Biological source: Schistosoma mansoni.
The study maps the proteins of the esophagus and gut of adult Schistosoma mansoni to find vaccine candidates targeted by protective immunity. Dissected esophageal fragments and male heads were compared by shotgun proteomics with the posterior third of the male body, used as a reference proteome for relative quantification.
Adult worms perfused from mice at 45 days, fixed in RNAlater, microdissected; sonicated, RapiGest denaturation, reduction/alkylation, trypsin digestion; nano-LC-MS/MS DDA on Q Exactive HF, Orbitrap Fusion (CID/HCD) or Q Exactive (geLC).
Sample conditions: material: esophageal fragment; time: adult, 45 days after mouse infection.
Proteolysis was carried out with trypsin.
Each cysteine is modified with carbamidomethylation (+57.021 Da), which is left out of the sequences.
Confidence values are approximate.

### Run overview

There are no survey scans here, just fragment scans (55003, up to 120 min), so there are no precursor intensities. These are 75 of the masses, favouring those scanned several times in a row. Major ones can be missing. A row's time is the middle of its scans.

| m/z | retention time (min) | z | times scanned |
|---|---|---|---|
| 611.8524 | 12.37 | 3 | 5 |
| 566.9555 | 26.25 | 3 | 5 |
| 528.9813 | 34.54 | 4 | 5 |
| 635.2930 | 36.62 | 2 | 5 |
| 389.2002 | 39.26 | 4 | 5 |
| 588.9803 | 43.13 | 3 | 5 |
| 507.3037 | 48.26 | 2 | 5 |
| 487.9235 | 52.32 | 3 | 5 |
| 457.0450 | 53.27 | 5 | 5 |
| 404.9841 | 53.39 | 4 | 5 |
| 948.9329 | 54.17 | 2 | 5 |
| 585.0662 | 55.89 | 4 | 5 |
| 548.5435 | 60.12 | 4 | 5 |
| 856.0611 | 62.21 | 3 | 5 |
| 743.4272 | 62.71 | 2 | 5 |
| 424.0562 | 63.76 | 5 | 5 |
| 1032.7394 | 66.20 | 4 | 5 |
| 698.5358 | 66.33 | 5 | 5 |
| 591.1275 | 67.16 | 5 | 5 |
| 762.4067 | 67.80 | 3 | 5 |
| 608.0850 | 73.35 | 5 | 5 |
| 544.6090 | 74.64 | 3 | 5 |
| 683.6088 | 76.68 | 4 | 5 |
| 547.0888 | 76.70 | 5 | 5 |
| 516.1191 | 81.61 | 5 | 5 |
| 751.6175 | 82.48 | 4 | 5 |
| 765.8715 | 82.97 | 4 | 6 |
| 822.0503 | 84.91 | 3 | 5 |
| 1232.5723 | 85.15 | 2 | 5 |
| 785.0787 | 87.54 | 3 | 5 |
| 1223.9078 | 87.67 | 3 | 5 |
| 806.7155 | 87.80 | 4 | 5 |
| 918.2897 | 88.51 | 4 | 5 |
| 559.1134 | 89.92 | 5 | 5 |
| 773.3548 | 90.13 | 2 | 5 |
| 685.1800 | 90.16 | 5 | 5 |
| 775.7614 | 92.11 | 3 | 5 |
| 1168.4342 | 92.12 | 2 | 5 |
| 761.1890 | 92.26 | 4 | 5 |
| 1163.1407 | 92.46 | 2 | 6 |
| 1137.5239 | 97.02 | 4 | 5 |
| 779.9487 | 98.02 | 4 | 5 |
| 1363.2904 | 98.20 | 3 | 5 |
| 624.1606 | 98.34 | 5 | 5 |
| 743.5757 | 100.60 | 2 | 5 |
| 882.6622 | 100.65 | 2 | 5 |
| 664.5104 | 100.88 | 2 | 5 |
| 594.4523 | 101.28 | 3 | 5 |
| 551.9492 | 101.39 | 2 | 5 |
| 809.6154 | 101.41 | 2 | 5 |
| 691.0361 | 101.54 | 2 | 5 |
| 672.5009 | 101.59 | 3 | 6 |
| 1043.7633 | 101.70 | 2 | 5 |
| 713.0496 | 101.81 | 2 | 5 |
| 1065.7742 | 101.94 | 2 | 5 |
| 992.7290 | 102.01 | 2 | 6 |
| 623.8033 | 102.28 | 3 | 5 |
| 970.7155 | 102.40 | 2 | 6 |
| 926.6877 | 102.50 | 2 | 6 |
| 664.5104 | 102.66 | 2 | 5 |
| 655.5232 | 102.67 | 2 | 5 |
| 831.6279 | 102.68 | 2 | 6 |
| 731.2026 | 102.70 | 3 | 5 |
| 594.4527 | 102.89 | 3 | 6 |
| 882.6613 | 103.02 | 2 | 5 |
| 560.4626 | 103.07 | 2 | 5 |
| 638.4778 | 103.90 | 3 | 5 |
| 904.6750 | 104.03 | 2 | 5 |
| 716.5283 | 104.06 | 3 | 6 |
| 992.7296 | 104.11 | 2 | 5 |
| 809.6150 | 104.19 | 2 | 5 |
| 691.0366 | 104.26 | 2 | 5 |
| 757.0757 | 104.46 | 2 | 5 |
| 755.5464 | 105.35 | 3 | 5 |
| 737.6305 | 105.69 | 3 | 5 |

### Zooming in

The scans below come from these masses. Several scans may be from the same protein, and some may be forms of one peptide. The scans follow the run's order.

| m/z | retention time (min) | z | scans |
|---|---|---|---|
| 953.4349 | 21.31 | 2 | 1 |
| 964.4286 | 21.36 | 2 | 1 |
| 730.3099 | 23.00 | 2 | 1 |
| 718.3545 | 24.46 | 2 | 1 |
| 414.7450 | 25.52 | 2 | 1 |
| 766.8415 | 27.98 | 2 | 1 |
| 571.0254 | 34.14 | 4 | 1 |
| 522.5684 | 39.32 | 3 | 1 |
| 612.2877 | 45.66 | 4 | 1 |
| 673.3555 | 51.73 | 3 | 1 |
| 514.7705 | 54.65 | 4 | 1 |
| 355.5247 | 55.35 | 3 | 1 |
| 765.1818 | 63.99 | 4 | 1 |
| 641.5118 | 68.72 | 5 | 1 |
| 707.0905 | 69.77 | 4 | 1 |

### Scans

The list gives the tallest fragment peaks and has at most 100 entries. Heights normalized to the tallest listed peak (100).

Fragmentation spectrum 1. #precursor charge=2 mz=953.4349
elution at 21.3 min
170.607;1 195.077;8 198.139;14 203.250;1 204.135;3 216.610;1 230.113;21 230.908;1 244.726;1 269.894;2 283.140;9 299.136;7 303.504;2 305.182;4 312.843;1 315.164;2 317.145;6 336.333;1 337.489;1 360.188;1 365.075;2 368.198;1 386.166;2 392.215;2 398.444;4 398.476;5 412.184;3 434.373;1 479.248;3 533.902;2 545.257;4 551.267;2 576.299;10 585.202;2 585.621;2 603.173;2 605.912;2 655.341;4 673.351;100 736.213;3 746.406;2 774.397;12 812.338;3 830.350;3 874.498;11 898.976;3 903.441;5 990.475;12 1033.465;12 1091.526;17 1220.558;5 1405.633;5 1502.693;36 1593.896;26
Fragment ions: 204.14 is y2, 230.11 is b2, 283.14 is internal PGQ, 299.14 is b3-H2O, 305.18 is y3, 317.15 is b3, 386.17 is b4-H2O, 392.22 is y4, 412.18 is internal PGQE, 479.25 is y5, 576.30 is y6, 655.34 is y7-H2O, 673.35 is y7, 774.40 is y8, 903.44 is y9, 990.48 is y10, 1091.53 is y11, 1220.56 is y12, 1405.63 is y14, 1502.69 is y15
What it could be:
#1 TQSSPGQETSETPPSSTGK, probability 0.99
Source protein: Lysine--tRNA ligase (A0A3Q0KK01)

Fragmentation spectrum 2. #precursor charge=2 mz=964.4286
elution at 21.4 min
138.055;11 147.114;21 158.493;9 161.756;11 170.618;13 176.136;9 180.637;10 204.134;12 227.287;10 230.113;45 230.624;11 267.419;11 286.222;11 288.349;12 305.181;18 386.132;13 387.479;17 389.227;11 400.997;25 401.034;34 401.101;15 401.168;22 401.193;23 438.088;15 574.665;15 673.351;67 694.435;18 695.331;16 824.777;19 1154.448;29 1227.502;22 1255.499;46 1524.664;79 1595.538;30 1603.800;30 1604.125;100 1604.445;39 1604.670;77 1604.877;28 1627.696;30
Fragment ions: 147.11 is y1, 204.13 is y2, 230.11 is b2, 305.18 is y3, 673.35 is y7, 1154.45 is b11, 1227.50 is a12, 1255.50 is b12, 1524.66 is y15
What it could be:
#1 TQSSPGQETSETPPSSTGK with a sodium ion in place of a proton (+21.982 Da) (unlocalised), probability 0.40
Source protein: Lysine--tRNA ligase (A0A3Q0KK01), if the peptide is right

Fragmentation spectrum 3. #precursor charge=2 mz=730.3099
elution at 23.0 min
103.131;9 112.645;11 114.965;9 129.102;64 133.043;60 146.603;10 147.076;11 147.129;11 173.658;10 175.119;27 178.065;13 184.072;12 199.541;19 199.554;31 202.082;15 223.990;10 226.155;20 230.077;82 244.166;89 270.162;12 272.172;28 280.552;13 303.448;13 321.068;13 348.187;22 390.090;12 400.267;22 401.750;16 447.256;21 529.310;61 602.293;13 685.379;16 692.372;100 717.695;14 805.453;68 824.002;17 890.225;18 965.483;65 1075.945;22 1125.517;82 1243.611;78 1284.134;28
Fragment ions: 133.04 is imm(C(cam)), 147.08 is a2, 175.12 is y1, 272.17 is y2, 400.27 is y3, 529.31 is y4, 692.37 is y5, 805.45 is y6, 965.48 is y7, 1125.52 is y8
What it could be:
#1 SSCCCIYEKPR, probability 0.99
Source protein: E3 ubiquitin-protein ligase PPP1R11 (G4M0N4)

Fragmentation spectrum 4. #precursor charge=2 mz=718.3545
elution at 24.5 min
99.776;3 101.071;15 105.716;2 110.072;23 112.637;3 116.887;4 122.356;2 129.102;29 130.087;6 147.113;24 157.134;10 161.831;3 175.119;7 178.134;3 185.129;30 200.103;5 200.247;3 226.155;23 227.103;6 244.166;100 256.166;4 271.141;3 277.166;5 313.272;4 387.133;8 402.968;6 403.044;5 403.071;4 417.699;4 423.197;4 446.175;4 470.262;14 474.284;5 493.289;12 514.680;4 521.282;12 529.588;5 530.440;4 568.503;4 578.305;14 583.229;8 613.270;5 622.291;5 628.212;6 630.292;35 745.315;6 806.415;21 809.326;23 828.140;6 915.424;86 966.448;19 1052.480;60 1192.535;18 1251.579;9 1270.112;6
Fragment ions: 101.07 is imm(Q), 110.07 is imm(H), 129.10 is y1-H2O, 130.09 is y1-NH3, 147.11 is y1, 157.13 is a2, 185.13 is b2, 200.10 is internal AQ, 226.16 is y2-H2O, 227.10 is internal PE, 244.17 is y2, 256.17 is b3, 271.14 is internal AAQ, 387.13 is internal CPE, 423.20 is internal HGID, 470.26 is y4, 493.29 is a5, 521.28 is b5, 578.31 is b6, 613.27 is y5-NH3, 630.29 is y5, 745.32 is y6, 806.42 is b8, 915.42 is y8, 966.45 is b9, 1052.48 is y9, 1192.54 is b11, 1251.58 is y11
What it could be:
#1 IAAQHGIDCPEPK, probability 0.99
Source protein: Lysine--tRNA ligase (A0A3Q0KK01)

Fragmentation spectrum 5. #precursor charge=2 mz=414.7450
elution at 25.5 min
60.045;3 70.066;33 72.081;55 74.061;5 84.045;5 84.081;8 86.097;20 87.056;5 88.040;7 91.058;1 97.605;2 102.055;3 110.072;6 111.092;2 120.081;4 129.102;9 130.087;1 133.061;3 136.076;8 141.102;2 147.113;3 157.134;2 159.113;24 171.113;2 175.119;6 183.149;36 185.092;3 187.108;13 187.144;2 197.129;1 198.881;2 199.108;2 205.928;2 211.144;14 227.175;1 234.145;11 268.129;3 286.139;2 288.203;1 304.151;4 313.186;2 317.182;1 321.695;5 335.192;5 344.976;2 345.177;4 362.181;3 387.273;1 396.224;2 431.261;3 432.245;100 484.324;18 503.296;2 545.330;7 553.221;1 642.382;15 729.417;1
Fragment ions: 60.05 is imm(S), 70.07 is imm(P), 72.08 is imm(V), 74.06 is imm(T), 84.08 is imm(K-NH3), 86.10 is imm(L/I), 129.10 is y1-H2O, 130.09 is y1-NH3, 147.11 is y1, 159.11 is a2, 171.11 is internal PT-CO, 183.15 is internal PI-CO, 185.09 is internal SP, 187.11 is b2, 199.11 is internal PT, 211.14 is internal PI, 234.15 is y2, 268.13 is internal PTS-H2O, 286.14 is internal PTS, 317.18 is y3-H2O, 321.70 is y6^2, 335.19 is y3, 432.25 is y4, 545.33 is y5, 642.38 is y6, 729.42 is y7
What it could be:
#1 VSPIPTSK, probability 0.99
Source protein: Lysine--tRNA ligase (A0A3Q0KK01)

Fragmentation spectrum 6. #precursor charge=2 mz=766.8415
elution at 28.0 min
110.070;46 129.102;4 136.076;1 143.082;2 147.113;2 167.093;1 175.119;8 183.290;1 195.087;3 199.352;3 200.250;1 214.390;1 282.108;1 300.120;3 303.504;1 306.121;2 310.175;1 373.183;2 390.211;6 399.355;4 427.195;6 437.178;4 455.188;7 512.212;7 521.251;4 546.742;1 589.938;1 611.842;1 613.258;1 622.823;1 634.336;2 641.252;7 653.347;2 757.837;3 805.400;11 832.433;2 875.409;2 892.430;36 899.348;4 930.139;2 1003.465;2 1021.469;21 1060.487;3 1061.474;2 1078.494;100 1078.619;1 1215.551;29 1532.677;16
Fragment ions: 110.07 is imm(H), 167.09 is internal HG-CO, 175.12 is y1, 195.09 is internal HG, 300.12 is b3-H2O, 373.18 is y3-NH3, 390.21 is y3, 427.20 is a4, 437.18 is b4-H2O, 455.19 is b4, 512.21 is b5, 521.25 is y4, 613.26 is a6, 634.34 is y5, 641.25 is b6, 757.84 is parent-H2O^2, 805.40 is y7, 875.41 is y8-NH3, 892.43 is y8, 899.35 is b9, 1003.47 is y9-H2O, 1021.47 is y9, 1060.49 is y10-H2O, 1061.47 is y10-NH3, 1078.49 is y10, 1215.55 is y11, 1532.68 is parent
What it could be:
#1 (+42.01)-SSTHGESGNLMSQR, probability 0.99
Source protein: Lysine--tRNA ligase (A0A3Q0KK01)

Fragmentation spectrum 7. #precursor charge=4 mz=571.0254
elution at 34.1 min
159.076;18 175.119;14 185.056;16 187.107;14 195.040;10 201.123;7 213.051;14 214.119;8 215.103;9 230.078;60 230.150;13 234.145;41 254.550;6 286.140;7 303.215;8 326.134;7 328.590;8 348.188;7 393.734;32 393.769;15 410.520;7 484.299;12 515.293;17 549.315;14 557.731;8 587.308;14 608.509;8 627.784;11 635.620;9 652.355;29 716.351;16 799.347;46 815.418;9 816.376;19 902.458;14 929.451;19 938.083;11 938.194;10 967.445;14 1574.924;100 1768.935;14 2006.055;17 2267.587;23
Fragment ions: 213.05 is b2-NH3, 230.08 is b2, 286.14 is internal VDA, 303.22 is y2, 326.13 is b3-NH3, 515.29 is y4-CH4SO, 652.36 is y5-CH4SO, 716.35 is y5, 799.35 is b7-NH3, 815.42 is y6-CH4SO, 816.38 is b7, 929.45 is b8
What it could be:
#1 DNITKEDLVDATSYHEM(+15.99)RK, probability 0.90
Source protein: Lysine--tRNA ligase (A0A3Q0KK01)

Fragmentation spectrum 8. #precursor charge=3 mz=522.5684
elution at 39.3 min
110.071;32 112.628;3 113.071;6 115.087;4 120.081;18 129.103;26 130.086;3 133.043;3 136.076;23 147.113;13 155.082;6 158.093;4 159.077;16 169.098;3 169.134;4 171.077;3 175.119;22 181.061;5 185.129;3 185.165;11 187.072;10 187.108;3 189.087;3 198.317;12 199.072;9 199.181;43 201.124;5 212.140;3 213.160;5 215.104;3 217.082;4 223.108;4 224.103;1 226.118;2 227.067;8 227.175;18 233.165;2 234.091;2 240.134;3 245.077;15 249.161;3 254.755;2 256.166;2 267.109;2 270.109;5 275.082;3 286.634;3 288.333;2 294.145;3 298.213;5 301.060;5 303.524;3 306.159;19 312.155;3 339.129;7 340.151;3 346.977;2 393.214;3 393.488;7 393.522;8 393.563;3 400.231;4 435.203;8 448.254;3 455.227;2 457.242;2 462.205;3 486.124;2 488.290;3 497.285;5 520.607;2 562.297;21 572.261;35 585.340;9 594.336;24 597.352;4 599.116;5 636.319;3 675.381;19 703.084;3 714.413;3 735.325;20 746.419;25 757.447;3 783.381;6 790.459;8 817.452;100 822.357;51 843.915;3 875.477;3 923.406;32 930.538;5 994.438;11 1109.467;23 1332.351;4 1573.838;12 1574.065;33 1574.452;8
Fragment ions: 110.07 is imm(H), 136.08 is imm(Y), 158.09 is y1-NH3, 175.12 is y1, 217.08 is a2, 227.07 is b2-H2O, 245.08 is b2, 286.63 is y4^2, 306.16 is y2, 340.15 is b3-H2O, 435.20 is y3, 462.21 is y7^2, 572.26 is b5, 735.33 is y5, 822.36 is y6, 923.41 is y7, 994.44 is b9, 1109.47 is y9
What it could be:
#1 EDLVDATSYHEMR, probability 0.99
Source protein: Lysine--tRNA ligase (A0A3Q0KK01)

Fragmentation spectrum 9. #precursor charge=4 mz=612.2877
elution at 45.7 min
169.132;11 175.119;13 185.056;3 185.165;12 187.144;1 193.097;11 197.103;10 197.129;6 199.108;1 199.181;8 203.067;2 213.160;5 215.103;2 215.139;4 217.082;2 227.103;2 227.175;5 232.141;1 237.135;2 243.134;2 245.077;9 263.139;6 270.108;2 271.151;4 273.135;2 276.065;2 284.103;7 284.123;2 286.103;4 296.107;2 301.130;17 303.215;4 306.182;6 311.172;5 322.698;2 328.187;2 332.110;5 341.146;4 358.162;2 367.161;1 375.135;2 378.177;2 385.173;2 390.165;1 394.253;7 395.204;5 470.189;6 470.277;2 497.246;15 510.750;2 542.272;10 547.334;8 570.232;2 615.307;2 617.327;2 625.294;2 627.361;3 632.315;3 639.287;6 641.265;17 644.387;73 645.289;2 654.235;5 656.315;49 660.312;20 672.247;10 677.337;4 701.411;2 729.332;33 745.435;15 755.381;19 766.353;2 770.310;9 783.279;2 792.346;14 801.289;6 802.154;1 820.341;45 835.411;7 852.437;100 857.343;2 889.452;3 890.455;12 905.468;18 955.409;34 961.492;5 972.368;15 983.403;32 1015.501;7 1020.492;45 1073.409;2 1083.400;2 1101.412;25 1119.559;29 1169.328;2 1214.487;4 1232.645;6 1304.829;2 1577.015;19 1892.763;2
Fragment ions: 175.12 is y1, 270.11 is internal PDG, 273.14 is a2, 301.13 is b2, 303.22 is y2, 322.70 is y5^2, 328.19 is internal IVD, 332.11 is internal ESD, 341.15 is internal PDGA, 358.16 is internal DEI, 375.14 is internal VDC, 470.19 is internal PDGAE, 470.28 is internal PPFK, 510.75 is y8^2, 547.33 is y4, 570.23 is b5, 627.36 is y5-NH3, 641.27 is b6, 644.39 is y5, 745.44 is y6, 770.31 is b7, 857.34 is b8, 905.47 is y7, 972.37 is b9, 1020.49 is y8, 1073.41 is a10, 1083.40 is b10-H2O, 1101.41 is b10, 1119.56 is y9, 1214.49 is b11, 1232.65 is y10
What it could be:
#1 YHPDGAESDEIIVDCTPPFKR, probability 0.99
Source protein: Lysine--tRNA ligase (A0A3Q0KK01)

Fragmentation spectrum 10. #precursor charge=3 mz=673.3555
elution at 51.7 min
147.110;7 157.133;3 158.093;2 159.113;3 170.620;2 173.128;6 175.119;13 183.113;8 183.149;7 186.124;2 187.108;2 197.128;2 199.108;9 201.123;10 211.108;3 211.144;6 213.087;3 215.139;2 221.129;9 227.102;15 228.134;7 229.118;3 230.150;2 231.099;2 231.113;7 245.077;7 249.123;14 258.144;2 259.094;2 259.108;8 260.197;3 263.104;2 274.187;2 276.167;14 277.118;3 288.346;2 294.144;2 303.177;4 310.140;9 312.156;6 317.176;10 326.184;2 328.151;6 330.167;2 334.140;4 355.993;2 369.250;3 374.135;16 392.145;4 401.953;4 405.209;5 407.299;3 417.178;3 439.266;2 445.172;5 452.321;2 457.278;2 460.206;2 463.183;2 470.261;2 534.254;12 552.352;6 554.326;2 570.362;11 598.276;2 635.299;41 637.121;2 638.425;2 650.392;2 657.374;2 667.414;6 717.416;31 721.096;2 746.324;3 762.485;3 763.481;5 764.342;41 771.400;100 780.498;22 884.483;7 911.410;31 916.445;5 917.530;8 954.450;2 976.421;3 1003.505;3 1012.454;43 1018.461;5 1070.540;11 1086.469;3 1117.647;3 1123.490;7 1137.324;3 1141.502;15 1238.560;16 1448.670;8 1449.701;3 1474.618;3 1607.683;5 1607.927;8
Fragment ions: 158.09 is y1-NH3, 175.12 is y1, 183.15 is internal LP-CO, 199.11 is internal PE-CO, 211.11 is b2-NH3, 211.14 is internal LP, 213.09 is internal ET-H2O, 221.13 is internal TF-CO, 227.10 is internal PE, 228.13 is b2, 230.15 is internal TK, 231.10 is internal ET, 231.11 is internal TF-H2O, 249.12 is internal TF, 259.09 is internal EE, 259.11 is internal FE-H2O, 276.17 is y2, 277.12 is internal FE, 310.14 is internal PET-H2O, 312.16 is b3-NH3, 328.15 is internal PET, 405.21 is y3, 439.27 is b4-H2O, 452.32 is internal KLPL, 457.28 is b4, 534.25 is y4, 552.35 is b5-H2O, 554.33 is b10^2, 570.36 is b5, 635.30 is y5, 650.39 is b6-NH3, 667.41 is b6, 746.32 is y6-H2O, 762.49 is b7-H2O, 764.34 is y6, 780.50 is b7, 911.41 is y7, 1012.45 is y8, 1123.49 is y9-H2O, 1141.50 is y9, 1238.56 is y10
What it could be:
#1 LNTKLPLPETFETEETR, probability 0.99
Source protein: Lysine--tRNA ligase (A0A3Q0KK01)

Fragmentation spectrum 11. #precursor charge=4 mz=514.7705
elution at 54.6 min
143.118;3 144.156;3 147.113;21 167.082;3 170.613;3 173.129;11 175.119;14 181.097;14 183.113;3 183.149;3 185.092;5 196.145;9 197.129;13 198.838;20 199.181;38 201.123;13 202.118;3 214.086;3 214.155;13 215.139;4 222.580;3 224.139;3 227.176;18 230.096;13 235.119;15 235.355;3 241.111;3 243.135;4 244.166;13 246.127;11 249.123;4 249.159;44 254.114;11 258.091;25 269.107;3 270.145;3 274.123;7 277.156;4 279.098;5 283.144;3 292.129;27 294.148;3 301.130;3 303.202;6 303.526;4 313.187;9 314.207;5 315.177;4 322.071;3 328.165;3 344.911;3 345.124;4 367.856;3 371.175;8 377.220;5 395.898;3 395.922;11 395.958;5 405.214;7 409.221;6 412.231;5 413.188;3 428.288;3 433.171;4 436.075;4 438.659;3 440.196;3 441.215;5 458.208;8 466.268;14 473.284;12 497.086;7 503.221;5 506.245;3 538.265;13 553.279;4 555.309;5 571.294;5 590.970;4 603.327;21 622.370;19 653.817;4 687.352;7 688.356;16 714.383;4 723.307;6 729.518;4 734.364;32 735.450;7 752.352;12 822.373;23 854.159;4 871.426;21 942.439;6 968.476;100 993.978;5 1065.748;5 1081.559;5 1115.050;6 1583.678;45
Fragment ions: 147.11 is y1, 199.18 is a2, 227.18 is b2, 303.20 is y3, 314.21 is b3, 345.12 is internal SPC, 371.18 is internal PCL, 405.21 is internal LYQ, 458.21 is internal LSPC, 466.27 is y4, 503.22 is internal PHMH, 553.28 is b5-H2O, 571.29 is b5, 603.33 is y5, 723.31 is internal PHMHYG, 734.36 is y6, 871.43 is y7, 968.48 is y8, 1081.56 is y9
What it could be:
#1 LLSPCLYQLPHMHYGVK, probability 0.99
Source protein: Lysine--tRNA ligase (A0A3Q0KK01)

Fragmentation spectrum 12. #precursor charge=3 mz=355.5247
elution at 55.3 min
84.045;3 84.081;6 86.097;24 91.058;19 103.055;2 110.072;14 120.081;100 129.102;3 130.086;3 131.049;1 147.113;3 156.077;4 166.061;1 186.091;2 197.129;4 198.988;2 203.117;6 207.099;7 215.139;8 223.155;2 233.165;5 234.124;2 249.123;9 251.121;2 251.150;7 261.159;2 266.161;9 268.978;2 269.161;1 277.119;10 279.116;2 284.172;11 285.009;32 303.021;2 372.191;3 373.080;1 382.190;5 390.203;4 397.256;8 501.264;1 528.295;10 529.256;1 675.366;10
Fragment ions: 84.05 is imm(E-H2O), 84.08 is imm(K-NH3), 86.10 is imm(L/I), 110.07 is imm(H), 120.08 is imm(F), 129.10 is y1-H2O, 130.09 is y1-NH3, 147.11 is y1, 223.16 is internal LH-CO, 233.17 is internal LF-CO, 249.12 is a2, 251.12 is internal FM-CO, 251.15 is internal LH, 261.16 is internal LF, 266.16 is y2-H2O, 277.12 is b2, 279.12 is internal FM, 284.17 is y2, 372.19 is b3-H2O, 382.19 is internal MLH, 390.20 is b3, 397.26 is y3, 528.30 is y4, 529.26 is internal FMLH, 675.37 is y5
What it could be:
#1 FELFMLHK, probability 0.99
Source protein: Lysine--tRNA ligase (A0A3Q0KK01)

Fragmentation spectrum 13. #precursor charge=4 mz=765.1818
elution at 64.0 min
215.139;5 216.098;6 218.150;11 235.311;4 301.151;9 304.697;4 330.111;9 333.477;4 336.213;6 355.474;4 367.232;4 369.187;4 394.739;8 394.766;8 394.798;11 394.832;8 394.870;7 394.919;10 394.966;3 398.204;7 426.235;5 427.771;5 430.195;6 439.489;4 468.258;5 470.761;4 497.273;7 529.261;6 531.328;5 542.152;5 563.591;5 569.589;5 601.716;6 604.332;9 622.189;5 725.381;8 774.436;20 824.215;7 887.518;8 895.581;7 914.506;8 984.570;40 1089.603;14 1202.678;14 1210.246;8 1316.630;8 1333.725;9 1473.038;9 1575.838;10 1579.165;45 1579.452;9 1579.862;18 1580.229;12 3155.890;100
Fragment ions: 218.15 is y2, 398.20 is b4, 497.27 is b5, 604.33 is y5, 725.38 is b7, 774.44 is y7, 887.52 is y8, 984.57 is y9
What it could be:
#1 PVSNVEVPSLQPVRDPVLFPLGLKEEAK, probability 0.90
Source protein: mitogen-activated protein kinase kinase (G4V782)

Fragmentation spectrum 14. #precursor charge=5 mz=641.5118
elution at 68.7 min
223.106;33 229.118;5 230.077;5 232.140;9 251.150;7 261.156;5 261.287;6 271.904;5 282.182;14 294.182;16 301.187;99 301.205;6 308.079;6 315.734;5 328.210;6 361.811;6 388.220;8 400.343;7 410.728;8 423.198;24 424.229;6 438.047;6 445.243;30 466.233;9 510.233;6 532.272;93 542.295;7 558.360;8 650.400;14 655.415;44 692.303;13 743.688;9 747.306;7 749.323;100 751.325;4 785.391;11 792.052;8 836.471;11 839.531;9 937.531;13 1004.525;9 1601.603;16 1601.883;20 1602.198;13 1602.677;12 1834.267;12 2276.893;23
Fragment ions: 223.11 is a2, 229.12 is internal DI, 251.15 is internal IH, 301.19 is y3, 388.22 is y4, 423.20 is y9-NH3^2, 445.24 is y5, 466.23 is b4, 532.27 is y6, 692.30 is y7, 743.69 is b19^3, 749.32 is y8
What it could be:
#1 SYKSETEFHDINEIIHLGDIIGCSGSPGK, probability 0.90
Source protein: Lysine--tRNA ligase (A0A3Q0KK01)

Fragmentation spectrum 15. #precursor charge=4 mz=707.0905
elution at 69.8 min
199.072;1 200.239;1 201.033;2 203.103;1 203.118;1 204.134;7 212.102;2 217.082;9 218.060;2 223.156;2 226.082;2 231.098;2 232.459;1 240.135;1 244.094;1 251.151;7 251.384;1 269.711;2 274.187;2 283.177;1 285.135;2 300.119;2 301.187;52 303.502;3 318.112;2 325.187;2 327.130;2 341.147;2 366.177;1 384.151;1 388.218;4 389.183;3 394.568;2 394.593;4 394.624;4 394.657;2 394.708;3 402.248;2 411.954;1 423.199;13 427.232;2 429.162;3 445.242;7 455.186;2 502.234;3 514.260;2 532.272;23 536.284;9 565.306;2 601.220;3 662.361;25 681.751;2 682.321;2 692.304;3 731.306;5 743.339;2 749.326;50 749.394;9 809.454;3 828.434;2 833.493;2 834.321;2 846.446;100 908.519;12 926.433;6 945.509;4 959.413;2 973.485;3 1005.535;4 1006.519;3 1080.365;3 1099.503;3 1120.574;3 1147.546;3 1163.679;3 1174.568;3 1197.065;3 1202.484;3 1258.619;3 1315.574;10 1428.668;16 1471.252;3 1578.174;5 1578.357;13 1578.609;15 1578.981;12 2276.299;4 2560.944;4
Relative to scan 14, this peptide measures about 378.19 Da lighter. The peaks in common include that scan's y3, y4, y5, y6, y7 and y8.
Fragment ions: 199.07 is b2-H2O, 204.13 is y2, 217.08 is b2, 283.18 is y3-H2O, 300.12 is b3-H2O, 301.19 is y3, 366.18 is internal HDI, 388.22 is y4, 423.20 is y9-NH3^2, 427.23 is y5-H2O, 429.16 is b4-H2O, 445.24 is y5, 514.26 is y6-H2O, 532.27 is y6, 692.30 is y7, 731.31 is b6, 749.33 is y8, 959.41 is b8, 1147.55 is y12, 1315.57 is b11, 1428.67 is b12
What it could be:
#1 SETEFHDINEIIHLGDIIGCSGSPGK, probability 0.99
Source protein: Lysine--tRNA ligase (A0A3Q0KK01)
Another precursor seems to contribute: LKNEPNLVLAAMDATANDVPSPYQVR, charge 4, m/z 707.37; its peaks: 274.19 is y2, 402.25 is y3, 565.31 is y4, 662.36 is y5, 749.39 is y6, 809.45 is b7, 846.45 is y7, 908.52 is b8, 1163.68 is b11

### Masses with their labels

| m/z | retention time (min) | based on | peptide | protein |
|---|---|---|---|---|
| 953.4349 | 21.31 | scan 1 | TQSSPGQETSETPPSSTGK | Lysine--tRNA ligase (A0A3Q0KK01) |
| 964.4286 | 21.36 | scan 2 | TQSSPGQETSETPPSSTGK, carrying a sodium ion in place of a proton (+21.982 Da) at an undetermined site (only a guess) | Lysine--tRNA ligase (A0A3Q0KK01), if the peptide is right |
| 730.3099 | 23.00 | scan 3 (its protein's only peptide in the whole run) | SSCCCIYEKPR | E3 ubiquitin-protein ligase PPP1R11 (G4M0N4) (rests on one peptide) |
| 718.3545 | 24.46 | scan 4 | IAAQHGIDCPEPK | Lysine--tRNA ligase (A0A3Q0KK01) |
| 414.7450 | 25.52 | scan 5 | VSPIPTSK | Lysine--tRNA ligase (A0A3Q0KK01) |
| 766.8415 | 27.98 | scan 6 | (+42.01)-SSTHGESGNLMSQR | Lysine--tRNA ligase (A0A3Q0KK01) |
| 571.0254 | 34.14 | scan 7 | DNITKEDLVDATSYHEM(+15.99)RK | Lysine--tRNA ligase (A0A3Q0KK01) |
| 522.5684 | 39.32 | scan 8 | EDLVDATSYHEMR | Lysine--tRNA ligase (A0A3Q0KK01) |
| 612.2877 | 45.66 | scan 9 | YHPDGAESDEIIVDCTPPFKR | Lysine--tRNA ligase (A0A3Q0KK01) |
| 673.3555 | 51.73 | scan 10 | LNTKLPLPETFETEETR | Lysine--tRNA ligase (A0A3Q0KK01) |
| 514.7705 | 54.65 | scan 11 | LLSPCLYQLPHMHYGVK | Lysine--tRNA ligase (A0A3Q0KK01) |
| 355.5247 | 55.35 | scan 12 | FELFMLHK | Lysine--tRNA ligase (A0A3Q0KK01) |
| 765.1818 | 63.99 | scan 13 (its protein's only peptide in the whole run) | PVSNVEVPSLQPVRDPVLFPLGLKEEAK | mitogen-activated protein kinase kinase (G4V782) (rests on one peptide) |
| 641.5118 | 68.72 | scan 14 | SYKSETEFHDINEIIHLGDIIGCSGSPGK | Lysine--tRNA ligase (A0A3Q0KK01) |
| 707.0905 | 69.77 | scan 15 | SETEFHDINEIIHLGDIIGCSGSPGK | Lysine--tRNA ligase (A0A3Q0KK01) |

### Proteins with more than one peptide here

- Scans 1, 4, 5, 6, 7, 8, 9, 10, 11, 12, 14 and 15: 12 peptides of Lysine--tRNA ligase (A0A3Q0KK01). These scans cover residues 2-15, 23-41, 122-150, 165-181, 333-353, 364-380, 386-398, 446-453 and 598-624 of its 634 residues. Scan 2 may belong here too.